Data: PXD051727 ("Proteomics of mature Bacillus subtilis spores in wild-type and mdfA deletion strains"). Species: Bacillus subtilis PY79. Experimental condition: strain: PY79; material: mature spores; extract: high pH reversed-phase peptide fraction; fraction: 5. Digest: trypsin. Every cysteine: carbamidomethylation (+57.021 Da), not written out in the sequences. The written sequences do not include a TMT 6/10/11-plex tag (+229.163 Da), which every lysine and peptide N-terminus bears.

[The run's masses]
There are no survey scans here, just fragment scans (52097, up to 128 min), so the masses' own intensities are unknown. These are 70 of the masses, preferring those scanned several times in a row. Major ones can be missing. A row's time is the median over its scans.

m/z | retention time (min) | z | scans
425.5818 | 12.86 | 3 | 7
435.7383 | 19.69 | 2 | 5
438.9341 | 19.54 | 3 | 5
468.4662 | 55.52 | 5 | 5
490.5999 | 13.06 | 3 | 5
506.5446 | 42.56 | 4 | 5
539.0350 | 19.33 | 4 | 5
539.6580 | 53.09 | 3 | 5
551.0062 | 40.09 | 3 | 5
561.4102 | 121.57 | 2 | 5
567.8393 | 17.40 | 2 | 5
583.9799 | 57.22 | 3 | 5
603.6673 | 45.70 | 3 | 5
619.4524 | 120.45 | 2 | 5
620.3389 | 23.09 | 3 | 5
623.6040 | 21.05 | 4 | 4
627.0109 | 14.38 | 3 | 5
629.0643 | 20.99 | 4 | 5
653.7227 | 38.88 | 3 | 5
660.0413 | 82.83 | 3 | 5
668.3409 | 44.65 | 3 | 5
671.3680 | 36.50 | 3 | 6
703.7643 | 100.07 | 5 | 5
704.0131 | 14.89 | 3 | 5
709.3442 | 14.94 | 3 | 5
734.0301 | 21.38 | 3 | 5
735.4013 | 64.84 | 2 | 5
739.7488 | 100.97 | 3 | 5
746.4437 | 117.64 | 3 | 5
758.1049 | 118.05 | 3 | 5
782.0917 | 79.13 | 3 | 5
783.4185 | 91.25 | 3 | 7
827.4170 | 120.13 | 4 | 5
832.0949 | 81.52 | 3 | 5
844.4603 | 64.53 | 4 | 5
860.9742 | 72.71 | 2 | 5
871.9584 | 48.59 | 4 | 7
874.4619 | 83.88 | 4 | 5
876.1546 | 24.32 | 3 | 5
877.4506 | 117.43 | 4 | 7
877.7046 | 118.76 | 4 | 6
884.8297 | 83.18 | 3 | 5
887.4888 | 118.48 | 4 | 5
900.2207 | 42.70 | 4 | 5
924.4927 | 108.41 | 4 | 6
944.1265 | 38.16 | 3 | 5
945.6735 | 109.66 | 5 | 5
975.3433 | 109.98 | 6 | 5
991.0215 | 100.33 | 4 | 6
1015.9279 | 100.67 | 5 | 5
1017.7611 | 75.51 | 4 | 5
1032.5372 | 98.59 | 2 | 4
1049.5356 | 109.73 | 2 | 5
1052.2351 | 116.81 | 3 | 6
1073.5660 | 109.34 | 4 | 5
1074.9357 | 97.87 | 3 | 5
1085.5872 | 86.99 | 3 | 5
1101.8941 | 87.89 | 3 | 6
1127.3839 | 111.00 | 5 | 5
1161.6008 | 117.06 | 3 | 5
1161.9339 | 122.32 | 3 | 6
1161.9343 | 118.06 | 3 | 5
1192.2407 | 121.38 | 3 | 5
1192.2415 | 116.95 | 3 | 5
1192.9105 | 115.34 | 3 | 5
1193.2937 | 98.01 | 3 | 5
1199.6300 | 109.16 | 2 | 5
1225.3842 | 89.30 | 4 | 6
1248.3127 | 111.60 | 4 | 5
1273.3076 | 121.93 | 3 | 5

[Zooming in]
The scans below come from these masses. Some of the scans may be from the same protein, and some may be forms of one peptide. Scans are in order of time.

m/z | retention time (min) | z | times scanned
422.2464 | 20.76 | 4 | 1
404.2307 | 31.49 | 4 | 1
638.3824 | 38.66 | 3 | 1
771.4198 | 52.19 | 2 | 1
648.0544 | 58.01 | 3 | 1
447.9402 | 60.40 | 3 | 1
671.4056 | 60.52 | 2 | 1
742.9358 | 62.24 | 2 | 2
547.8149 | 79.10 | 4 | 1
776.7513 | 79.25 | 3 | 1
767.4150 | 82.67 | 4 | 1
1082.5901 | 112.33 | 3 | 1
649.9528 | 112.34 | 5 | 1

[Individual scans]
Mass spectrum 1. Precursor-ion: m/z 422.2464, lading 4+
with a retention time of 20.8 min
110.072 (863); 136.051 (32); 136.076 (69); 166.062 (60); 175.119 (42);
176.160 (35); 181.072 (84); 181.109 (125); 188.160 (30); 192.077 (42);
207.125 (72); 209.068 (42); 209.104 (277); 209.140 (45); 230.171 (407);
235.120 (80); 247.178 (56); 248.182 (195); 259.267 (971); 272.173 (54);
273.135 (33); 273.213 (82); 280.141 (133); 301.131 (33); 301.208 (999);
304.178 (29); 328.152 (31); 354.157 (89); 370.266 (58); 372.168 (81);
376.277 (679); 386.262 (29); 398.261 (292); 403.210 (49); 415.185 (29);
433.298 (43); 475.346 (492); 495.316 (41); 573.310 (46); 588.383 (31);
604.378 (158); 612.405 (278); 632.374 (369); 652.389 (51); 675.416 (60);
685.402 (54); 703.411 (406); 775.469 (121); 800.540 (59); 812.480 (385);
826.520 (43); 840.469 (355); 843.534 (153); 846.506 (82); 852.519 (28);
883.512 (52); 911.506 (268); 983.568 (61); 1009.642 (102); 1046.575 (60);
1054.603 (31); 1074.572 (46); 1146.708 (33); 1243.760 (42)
Ion assignments: 376.277 y1, 475.346 y2, 612.405 y3, 775.469 y4, 846.506 y5, 983.568 y6, 1054.603 y7, 301.208 b1, 398.261 b2, 495.316 b3, 632.374 b4, 703.411 b5, 840.469 b6, 911.506 b7, 1074.572 b8, 685.402 b5-18, 273.213 a1, 370.266 a2, 604.378 a4, 675.416 a5, 812.480 a6, 883.512 a7, 1046.575 a8, 181.109 int(HA-28), 207.125 int(PH-28), 209.104 int(HA), 235.120 int(PH), 273.135 int(YH-28), 280.141 int(AHA), 301.131 int(YH), 372.168 int(HAY), 403.210 int(PPHA), 110.072 immonium H, 136.076 immonium Y, 230.171 whole tag
Match: APPHAHAYHVK - 99%
Source protein: Uncharacterized protein YmaF (ymaF, O31794)

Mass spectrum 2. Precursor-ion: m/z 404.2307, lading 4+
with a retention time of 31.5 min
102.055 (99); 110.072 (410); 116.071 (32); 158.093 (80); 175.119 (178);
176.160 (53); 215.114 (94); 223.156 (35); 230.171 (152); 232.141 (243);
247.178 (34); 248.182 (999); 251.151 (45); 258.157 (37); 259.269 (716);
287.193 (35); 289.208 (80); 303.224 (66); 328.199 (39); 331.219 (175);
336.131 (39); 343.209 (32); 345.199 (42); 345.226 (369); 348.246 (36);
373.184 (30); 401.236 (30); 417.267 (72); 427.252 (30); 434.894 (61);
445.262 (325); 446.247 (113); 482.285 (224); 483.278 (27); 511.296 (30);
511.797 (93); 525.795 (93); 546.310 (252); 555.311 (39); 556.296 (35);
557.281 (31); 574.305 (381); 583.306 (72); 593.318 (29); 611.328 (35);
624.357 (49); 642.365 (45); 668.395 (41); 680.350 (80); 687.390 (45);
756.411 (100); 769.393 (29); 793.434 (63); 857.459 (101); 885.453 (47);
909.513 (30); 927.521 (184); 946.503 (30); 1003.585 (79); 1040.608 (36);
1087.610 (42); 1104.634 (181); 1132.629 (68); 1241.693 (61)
Ion assignments: 175.119 y1, 331.219 y2, 446.247 y3, 593.318 y4, 546.310 y9^2, 624.357 b4, 511.296 b8^2, 158.093 y1-17, 215.114 y3-17^2, 1003.585 b8-18, 110.072 immonium H, 230.171 whole tag
Match: HGVTLQVGFN[Deamidated]RR - 90%
Source protein: Uncharacterized oxidoreductase YrbE (yrbE, O05389)

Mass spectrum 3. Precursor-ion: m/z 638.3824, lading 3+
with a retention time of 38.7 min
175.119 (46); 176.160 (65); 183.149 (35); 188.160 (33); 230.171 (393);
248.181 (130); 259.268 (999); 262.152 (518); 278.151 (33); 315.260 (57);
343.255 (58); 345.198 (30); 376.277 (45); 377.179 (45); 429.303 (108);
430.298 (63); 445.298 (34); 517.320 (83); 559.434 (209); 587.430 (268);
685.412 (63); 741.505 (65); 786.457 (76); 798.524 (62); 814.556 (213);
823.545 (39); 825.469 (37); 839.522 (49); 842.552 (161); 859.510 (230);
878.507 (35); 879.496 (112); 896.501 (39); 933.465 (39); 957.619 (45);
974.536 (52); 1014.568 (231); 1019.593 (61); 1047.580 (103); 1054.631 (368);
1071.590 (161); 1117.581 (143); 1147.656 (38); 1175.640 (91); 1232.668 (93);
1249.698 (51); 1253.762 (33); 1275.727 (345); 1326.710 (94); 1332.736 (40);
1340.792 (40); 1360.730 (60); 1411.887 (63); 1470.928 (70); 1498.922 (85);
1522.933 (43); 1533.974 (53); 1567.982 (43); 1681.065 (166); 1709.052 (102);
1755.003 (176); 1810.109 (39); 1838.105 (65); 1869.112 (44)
Ion assignments: 859.510 y6, 974.536 y7, 1071.590 y8, 1326.710 y11, 587.430 b1, 741.505 b3, 842.552 b4, 1054.631 b6, 1411.887 b7, 1498.922 b8, 1709.052 b10, 1838.105 b11, 559.434 a1, 814.556 a4, 1470.928 a8, 1681.065 a10, 1810.109 a11, 825.469 int(PGTPN[Deamidated]K), 230.171 whole tag
Match: KPGTPN[Deamidated]KSPIEG - 99%
Source protein: Ribosomal RNA small subunit methyltransferase G (rsmG, P25813)

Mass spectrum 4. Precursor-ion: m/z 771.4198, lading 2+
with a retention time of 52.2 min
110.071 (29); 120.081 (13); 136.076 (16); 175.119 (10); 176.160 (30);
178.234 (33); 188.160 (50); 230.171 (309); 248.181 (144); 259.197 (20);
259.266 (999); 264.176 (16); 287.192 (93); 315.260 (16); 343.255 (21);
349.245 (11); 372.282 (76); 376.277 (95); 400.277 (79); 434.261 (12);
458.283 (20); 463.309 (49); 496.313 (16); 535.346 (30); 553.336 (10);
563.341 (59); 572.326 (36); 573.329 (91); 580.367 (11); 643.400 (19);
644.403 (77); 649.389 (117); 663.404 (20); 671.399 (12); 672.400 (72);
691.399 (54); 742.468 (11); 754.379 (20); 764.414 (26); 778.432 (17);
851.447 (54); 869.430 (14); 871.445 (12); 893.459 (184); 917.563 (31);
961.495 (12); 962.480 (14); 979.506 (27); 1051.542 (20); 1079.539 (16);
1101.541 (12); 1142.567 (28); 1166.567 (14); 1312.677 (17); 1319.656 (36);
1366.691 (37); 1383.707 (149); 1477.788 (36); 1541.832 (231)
Ion assignments: 376.277 y1, 463.309 y2, 649.389 y3, 764.414 y4, 851.447 y5, 979.506 y6, 1142.567 y7, 287.192 b1, 400.277 b2, 563.341 b3, 691.399 b4, 778.432 b5, 893.459 b6, 1079.539 b7, 1166.567 b8, 961.495 y6-18, 962.480 y6-17, 259.197 a1, 372.282 a2, 535.346 a3, 663.404 a4, 1051.542 a7, 1541.832 precursor, 136.076 immonium Y, 230.171 whole tag
Match: GLYQSDWSK - 99%
Source protein: Uncharacterized protein YmaF (ymaF, O31794)

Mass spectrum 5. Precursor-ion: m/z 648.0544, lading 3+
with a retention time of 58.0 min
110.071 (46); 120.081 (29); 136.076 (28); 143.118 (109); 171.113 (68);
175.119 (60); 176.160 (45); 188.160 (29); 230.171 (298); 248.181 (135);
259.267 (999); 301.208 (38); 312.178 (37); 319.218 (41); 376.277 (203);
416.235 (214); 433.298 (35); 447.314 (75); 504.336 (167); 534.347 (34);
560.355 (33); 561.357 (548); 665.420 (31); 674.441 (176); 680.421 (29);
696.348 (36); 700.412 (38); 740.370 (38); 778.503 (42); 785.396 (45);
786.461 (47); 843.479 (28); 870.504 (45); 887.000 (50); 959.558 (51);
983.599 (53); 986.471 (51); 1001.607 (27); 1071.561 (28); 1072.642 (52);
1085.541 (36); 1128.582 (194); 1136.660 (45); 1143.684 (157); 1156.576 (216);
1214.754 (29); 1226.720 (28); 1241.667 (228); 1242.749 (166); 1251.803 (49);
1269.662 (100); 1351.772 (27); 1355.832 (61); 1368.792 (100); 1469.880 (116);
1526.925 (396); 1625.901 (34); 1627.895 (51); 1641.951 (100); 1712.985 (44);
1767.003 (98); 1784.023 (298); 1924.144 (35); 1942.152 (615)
Ion assignments: 175.119 y1, 700.412 y6, 983.599 y9, 1526.925 y12, 1641.951 y13, 301.208 b1, 416.235 b2, 959.558 b5, 1072.642 b6, 1143.684 b7, 1242.749 b8, 1355.832 b9, 1469.880 b10, 1214.754 a8, 1942.152 precursor, 230.171 whole tag
Match: AN[Deamidated]GKELAVINLQGR - 99%
Source protein: 2',3'-cyclic-nucleotide 2'-phosphodiesterase (ymdB, O31775)

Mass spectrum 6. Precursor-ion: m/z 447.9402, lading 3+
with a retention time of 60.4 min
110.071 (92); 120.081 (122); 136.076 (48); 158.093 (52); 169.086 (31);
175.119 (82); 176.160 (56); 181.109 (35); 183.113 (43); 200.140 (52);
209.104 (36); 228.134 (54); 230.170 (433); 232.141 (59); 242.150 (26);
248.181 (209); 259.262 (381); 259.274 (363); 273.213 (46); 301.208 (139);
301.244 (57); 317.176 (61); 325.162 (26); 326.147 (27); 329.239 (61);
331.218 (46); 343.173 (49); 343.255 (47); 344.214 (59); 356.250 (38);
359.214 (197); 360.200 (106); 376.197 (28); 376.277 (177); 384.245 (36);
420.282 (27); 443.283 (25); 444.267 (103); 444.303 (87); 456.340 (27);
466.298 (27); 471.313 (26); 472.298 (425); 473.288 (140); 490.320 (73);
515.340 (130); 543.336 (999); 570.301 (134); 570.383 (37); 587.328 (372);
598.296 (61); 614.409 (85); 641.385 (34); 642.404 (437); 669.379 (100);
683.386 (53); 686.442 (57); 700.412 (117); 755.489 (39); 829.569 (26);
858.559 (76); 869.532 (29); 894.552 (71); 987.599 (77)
Against scan 5, the neutral mass is about 600.34 Da lighter. Recurring here: that scan's y1 and y6. Moved by the same mass: scan 5's b5 to 359.214 (b1 here), b6 to 472.298 (b2 here), b7 to 543.336 (b3 here), b8 to 642.404 (b4 here), b9 to 755.489 (b5 here).
Ion assignments: 175.119 y1, 232.141 y2, 360.200 y3, 473.288 y4, 587.328 y5, 700.412 y6, 359.214 b1, 472.298 b2, 543.336 b3, 642.404 b4, 755.489 b5, 869.532 b6, 158.093 y1-17, 343.173 y3-17, 570.301 y5-17, 683.386 y6-17, 331.218 a1, 444.303 a2, 515.340 a3, 614.409 a4, 200.140 int(IN-28), 228.134 int(IN), 242.150 int(LQ), 230.170 whole tag
Match: ELAVINLQGR - 99%
Source protein: 2',3'-cyclic-nucleotide 2'-phosphodiesterase (ymdB, O31775)

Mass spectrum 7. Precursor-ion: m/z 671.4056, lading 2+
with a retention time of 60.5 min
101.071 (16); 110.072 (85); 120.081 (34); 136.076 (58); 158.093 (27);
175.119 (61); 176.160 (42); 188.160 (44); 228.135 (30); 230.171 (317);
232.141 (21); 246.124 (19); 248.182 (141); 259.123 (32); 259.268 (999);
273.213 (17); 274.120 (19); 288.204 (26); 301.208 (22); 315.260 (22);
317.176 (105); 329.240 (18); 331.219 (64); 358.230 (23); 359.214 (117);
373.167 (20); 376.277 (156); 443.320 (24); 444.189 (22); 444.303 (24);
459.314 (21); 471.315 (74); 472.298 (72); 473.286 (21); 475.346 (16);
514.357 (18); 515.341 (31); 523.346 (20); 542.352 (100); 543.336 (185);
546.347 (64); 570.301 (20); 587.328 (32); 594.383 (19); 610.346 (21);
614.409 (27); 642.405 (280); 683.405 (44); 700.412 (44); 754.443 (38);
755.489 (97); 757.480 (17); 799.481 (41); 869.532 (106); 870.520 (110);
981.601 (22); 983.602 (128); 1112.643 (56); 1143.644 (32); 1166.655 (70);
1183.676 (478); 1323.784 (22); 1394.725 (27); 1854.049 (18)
Same neutral mass as scan 6, at another charge and at about the same time. Recurring here: scan 6's b4, b5, b6, y1, y2, y4, y5 and y6.
Ion assignments: 175.119 y1, 232.141 y2, 473.286 y4, 587.328 y5, 700.412 y6, 799.481 y7, 870.520 y8, 983.602 y9, 359.214 b1, 472.298 b2, 543.336 b3, 642.405 b4, 755.489 b5, 869.532 b6, 158.093 y1-17, 570.301 y5-17, 331.219 a1, 444.303 a2, 515.341 a3, 614.409 a4, 101.071 immonium Q, 230.171 whole tag
Match: ELAVINLQGR - 99%
Source protein: 2',3'-cyclic-nucleotide 2'-phosphodiesterase (ymdB, O31775)

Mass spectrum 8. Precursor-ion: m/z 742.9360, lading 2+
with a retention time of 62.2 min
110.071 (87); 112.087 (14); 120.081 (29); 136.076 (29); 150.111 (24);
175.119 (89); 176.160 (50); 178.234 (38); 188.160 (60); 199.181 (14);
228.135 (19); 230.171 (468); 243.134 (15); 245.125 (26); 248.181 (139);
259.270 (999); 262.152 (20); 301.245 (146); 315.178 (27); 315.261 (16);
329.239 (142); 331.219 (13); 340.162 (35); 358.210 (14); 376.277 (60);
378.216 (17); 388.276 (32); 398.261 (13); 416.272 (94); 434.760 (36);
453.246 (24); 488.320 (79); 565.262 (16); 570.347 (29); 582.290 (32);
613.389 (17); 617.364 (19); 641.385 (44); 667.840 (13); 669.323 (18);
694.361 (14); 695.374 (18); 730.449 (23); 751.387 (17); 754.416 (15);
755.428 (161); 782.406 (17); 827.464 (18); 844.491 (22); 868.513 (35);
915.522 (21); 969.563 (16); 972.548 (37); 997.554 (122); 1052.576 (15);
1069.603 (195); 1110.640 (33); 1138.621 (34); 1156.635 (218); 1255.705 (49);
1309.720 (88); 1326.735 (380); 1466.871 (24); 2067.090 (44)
Ion assignments: 175.119 y1, 262.152 y2, 488.320 y4, 617.364 y5, 730.449 y6, 844.491 y7, 915.522 y8, 972.548 y9, 1069.603 y10, 1156.635 y11, 329.239 b1, 416.272 b2, 570.347 b4, 641.385 b5, 755.428 b6, 868.513 b7, 997.554 b8, 1110.640 b9, 245.125 y2-17, 358.210 y3-17, 827.464 y7-17, 1052.576 y10-17, 1138.621 y11-18, 398.261 b2-18, 301.245 a1, 388.276 a2, 613.389 a5, 969.563 a8, 340.162 int(PGAN), 453.246 int(PGANL), 582.290 int(PGANLE), 112.087 immonium R-17, 230.171 whole tag
Match: VSPGANLELLSR - 99%
Source protein: Uncharacterized protein YflK (yflK, O34542)

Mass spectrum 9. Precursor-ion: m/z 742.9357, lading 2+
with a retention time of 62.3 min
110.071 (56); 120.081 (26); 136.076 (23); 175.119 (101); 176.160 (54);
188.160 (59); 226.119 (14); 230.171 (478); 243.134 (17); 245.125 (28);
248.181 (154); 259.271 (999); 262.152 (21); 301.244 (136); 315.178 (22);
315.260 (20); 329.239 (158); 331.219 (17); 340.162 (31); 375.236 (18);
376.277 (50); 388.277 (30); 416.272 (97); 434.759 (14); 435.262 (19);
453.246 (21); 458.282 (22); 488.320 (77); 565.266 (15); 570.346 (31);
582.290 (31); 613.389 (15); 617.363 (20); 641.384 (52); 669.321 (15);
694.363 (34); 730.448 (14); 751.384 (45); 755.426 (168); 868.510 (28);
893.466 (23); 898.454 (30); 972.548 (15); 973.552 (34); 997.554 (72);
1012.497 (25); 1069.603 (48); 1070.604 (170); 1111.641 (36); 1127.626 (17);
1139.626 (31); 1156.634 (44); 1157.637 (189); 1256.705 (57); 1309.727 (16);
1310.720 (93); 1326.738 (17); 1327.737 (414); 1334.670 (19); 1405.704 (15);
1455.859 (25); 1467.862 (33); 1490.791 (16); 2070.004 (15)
Same precursor as scan 8 and at about the same time. Recurring here: that scan's y1, y2, y4, y5, y6, y9, y10 and y11.
Ion assignments: 175.119 y1, 262.152 y2, 375.236 y3, 488.320 y4, 617.363 y5, 730.448 y6, 972.548 y9, 1069.603 y10, 1156.634 y11, 329.239 b1, 416.272 b2, 570.346 b4, 641.384 b5, 755.426 b6, 868.510 b7, 997.554 b8, 245.125 y2-17, 301.244 a1, 388.277 a2, 613.389 a5, 226.119 int(PGA), 340.162 int(PGAN), 453.246 int(PGANL), 582.290 int(PGANLE), 230.171 whole tag
Match: VSPGANLELLSR - 99%
Source protein: Uncharacterized protein YflK (yflK, O34542)

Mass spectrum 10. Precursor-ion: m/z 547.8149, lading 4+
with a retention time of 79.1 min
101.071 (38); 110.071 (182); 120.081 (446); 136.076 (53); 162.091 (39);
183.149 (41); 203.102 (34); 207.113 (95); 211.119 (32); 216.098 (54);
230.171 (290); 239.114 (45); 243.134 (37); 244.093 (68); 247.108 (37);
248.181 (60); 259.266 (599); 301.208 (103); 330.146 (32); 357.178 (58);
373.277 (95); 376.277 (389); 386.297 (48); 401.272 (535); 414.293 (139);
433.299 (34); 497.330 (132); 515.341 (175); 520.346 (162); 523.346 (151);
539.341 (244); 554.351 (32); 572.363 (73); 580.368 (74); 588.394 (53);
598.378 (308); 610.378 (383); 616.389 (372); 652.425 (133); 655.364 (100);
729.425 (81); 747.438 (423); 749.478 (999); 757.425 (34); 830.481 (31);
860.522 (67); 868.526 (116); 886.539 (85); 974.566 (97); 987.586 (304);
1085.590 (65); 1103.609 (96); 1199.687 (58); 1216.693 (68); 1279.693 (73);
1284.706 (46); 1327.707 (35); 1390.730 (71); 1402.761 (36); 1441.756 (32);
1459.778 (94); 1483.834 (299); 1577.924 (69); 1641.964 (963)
Ion assignments: 376.277 y1, 523.346 y2, 610.378 y3, 747.438 y4, 860.522 y5, 974.566 y6, 1103.609 y7, 1216.693 y8, 1402.761 y10, 1459.778 y11, 301.208 b1, 414.293 b2, 515.341 b3, 616.389 b4, 729.425 y4-18, 1085.590 y7-18, 1441.756 y11-18, 497.330 b3-18, 598.378 b4-18, 386.297 a2, 588.394 a4, 244.093 int(GGE), 357.178 int(LEN), 110.071 immonium H, 120.081 immonium F, 230.171 whole tag
Match: AITTLGGELENIHSFK - 99%
Source protein: Ribosomal RNA small subunit methyltransferase G (rsmG, P25813)

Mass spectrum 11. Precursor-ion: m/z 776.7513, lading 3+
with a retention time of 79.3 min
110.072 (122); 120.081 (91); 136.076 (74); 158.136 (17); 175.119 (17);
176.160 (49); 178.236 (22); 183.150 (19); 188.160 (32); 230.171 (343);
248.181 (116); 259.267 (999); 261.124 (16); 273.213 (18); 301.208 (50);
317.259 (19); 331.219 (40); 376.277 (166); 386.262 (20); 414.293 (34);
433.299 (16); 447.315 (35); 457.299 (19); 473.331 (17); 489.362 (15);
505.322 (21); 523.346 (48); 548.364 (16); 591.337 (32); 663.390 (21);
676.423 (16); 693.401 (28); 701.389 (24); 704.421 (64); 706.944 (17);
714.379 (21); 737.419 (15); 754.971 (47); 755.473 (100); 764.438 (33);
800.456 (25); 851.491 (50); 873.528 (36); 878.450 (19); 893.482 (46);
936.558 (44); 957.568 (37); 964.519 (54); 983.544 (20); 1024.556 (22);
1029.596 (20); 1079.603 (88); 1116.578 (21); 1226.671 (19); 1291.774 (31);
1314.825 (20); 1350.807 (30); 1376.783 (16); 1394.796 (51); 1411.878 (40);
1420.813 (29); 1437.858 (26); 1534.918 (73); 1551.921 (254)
Ion assignments: 376.277 y1, 505.322 y2, 693.401 y4, 764.438 y5, 893.482 y6, 964.519 y7, 331.219 b1, 591.337 b3, 704.421 b4, 851.491 b5, 1079.603 b7, 1226.671 b8, 676.423 a4, 110.072 immonium H, 120.081 immonium F, 136.076 immonium Y, 230.171 whole tag
Match: TPYIFIDFHAEATSEK picked at isotope +1 - 99%
Source protein: 2',3'-cyclic-nucleotide 2'-phosphodiesterase (ymdB, O31775)

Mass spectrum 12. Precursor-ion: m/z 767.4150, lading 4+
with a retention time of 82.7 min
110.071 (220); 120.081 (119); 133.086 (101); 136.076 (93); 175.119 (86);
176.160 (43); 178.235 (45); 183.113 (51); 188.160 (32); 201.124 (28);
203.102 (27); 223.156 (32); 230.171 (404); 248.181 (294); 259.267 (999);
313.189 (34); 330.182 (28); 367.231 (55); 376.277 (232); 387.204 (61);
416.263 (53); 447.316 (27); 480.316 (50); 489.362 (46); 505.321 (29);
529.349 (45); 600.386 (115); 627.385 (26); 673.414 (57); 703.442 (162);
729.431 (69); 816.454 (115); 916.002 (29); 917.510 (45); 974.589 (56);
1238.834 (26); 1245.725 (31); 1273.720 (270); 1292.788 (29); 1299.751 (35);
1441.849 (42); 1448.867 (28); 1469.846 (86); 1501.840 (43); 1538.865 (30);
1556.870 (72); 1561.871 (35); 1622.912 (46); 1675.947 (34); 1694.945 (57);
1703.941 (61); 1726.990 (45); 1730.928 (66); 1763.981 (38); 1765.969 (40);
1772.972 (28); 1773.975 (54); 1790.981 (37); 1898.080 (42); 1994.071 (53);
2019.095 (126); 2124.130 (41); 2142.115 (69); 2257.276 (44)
Ion assignments: 175.119 y1, 416.263 y4, 529.349 y5, 600.386 y6, 729.431 y7, 816.454 y8, 917.510 y9, 367.231 b1, 480.316 b2, 627.385 b3, 1273.720 b6, 1469.846 b8, 1556.870 b9, 1703.941 b10, 1790.981 b11, 2019.095 b13, 1538.865 b9-18, 1772.972 b11-18, 1245.725 a6, 1441.849 a8, 1675.947 a10, 110.071 immonium H, 120.081 immonium F, 230.171 whole tag, 1773.975 b11-18+i
Match: HIFCEKPVSFSLDETSEALAAVR picked at isotope +2 - 99%
Source protein: Uncharacterized oxidoreductase YrbE (yrbE, O05389)

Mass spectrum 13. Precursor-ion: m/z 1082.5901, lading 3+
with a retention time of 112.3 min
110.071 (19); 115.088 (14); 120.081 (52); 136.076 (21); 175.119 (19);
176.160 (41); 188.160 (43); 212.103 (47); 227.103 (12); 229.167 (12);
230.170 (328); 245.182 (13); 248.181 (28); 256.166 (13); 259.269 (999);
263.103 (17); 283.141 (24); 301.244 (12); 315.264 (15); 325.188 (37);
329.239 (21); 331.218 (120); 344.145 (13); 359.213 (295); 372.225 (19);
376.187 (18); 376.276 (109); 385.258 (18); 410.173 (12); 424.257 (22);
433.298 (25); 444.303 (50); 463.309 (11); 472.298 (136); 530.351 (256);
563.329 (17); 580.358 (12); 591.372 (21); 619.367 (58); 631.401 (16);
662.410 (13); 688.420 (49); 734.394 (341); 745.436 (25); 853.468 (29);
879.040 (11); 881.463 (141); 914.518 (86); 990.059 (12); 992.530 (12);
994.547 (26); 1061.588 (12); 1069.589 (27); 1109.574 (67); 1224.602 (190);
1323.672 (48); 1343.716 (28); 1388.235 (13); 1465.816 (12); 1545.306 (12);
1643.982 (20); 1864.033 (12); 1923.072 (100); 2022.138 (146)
Ion assignments: 376.276 y1, 433.298 y2, 530.351 y3, 631.401 y4, 688.420 y5, 914.518 y7, 1061.588 y8, 1343.716 y11, 1923.072 y16, 2022.138 y17, 359.213 b1, 472.298 b2, 619.367 b3, 734.394 b4, 881.463 b5, 994.547 b6, 1109.574 b7, 1224.602 b8, 1323.672 b9, 331.218 a1, 444.303 a2, 591.372 a3, 853.468 a5, 212.103 int(PN), 227.103 int(PE), 263.103 int(FD), 283.141 int(PAN), 325.188 int(PNL), 344.145 int(IDD), 376.187 int(IFD), 410.173 int(FDF), 424.257 int(VPNL), 580.358 int(PNLVR), 120.081 immonium F, 230.170 whole tag
Match: EIFDFIDDVPNLVRPANFPEGTPGK - 90%
Source protein: 2',3'-cyclic-nucleotide 2'-phosphodiesterase (ymdB, O31775)

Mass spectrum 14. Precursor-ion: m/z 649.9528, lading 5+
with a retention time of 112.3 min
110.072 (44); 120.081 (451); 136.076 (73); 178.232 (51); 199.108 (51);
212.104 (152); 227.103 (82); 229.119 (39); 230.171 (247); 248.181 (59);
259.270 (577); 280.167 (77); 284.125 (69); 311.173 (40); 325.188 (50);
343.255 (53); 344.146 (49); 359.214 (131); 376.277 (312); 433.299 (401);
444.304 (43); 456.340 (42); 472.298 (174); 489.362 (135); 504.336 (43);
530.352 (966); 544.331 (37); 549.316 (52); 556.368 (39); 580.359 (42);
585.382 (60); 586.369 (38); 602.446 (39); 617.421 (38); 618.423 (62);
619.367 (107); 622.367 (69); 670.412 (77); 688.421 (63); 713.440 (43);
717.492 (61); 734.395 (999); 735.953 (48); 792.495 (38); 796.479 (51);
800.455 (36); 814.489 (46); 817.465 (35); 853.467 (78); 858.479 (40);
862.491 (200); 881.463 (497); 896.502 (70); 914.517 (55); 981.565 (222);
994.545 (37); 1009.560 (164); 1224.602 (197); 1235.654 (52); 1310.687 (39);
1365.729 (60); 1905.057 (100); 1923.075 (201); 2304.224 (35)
Same neutral mass as scan 13, at another charge and at about the same time. Recurring here: scan 13's b6, b8, y1, y2, y3, y5, y7 and y16.
Ion assignments: 376.277 y1, 433.299 y2, 530.352 y3, 688.421 y5, 817.465 y6, 914.517 y7, 1923.075 y16, 359.214 b1, 472.298 b2, 619.367 b3, 734.395 b4, 881.463 b5, 994.545 b6, 1224.602 b8, 670.412 y5-18, 896.502 y7-18, 1905.057 y16-18, 444.304 a2, 853.467 a5, 199.108 int(TP), 212.104 int(PN), 227.103 int(PE), 229.119 int(ID), 284.125 int(PEG), 311.173 int(VPN), 325.188 int(PNL), 344.146 int(IDD), 580.359 int(PNLVR), 120.081 immonium F, 230.171 whole tag
Match: EIFDFIDDVPNLVRPANFPEGTPGK - 99%
Source protein: 2',3'-cyclic-nucleotide 2'-phosphodiesterase (ymdB, O31775)

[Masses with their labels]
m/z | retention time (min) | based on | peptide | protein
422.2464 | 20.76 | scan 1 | APPHAHAYHVK | ymaF
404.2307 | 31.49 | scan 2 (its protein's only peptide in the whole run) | HGVTLQVGFN[Deamidated]RR | yrbE (rests on one peptide)
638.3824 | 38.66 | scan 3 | KPGTPN[Deamidated]KSPIEG | rsmG
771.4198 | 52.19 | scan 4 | GLYQSDWSK | ymaF
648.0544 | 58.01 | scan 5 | AN[Deamidated]GKELAVINLQGR | ymdB
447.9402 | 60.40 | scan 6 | ELAVINLQGR | ymdB
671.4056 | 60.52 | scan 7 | ELAVINLQGR | ymdB
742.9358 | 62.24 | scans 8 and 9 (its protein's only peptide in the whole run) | VSPGANLELLSR | yflK (rests on one peptide)
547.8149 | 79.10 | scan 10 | AITTLGGELENIHSFK | rsmG
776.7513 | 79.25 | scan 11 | TPYIFIDFHAEATSEK picked at isotope +1 | ymdB
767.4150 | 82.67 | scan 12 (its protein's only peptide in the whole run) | HIFCEKPVSFSLDETSEALAAVR picked at isotope +2 | yrbE (rests on one peptide)
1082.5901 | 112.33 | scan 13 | EIFDFIDDVPNLVRPANFPEGTPGK | ymdB
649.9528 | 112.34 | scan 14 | EIFDFIDDVPNLVRPANFPEGTPGK | ymdB

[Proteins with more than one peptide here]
- Scans 1 and 4: 2 peptides of Uncharacterized protein YmaF (ymaF, O31794). These scans cover residues 5-24 of its 137 residues.
- Scans 2 and 12: 2 peptides of Uncharacterized oxidoreductase YrbE (yrbE, O05389). These scans cover residues 92-114 and 116-127 of its 341 residues.
- Scans 3 and 10: 2 peptides of Ribosomal RNA small subunit methyltransferase G (rsmG, P25813). These scans cover residues 187-202 and 228-239 of its 239 residues.
- Scans 5, 6, 7, 11, 13 and 14: 4 peptides of 2',3'-cyclic-nucleotide 2'-phosphodiesterase (ymdB, O31775). These scans cover residues 74-98, 105-118 and 142-157 of its 264 residues.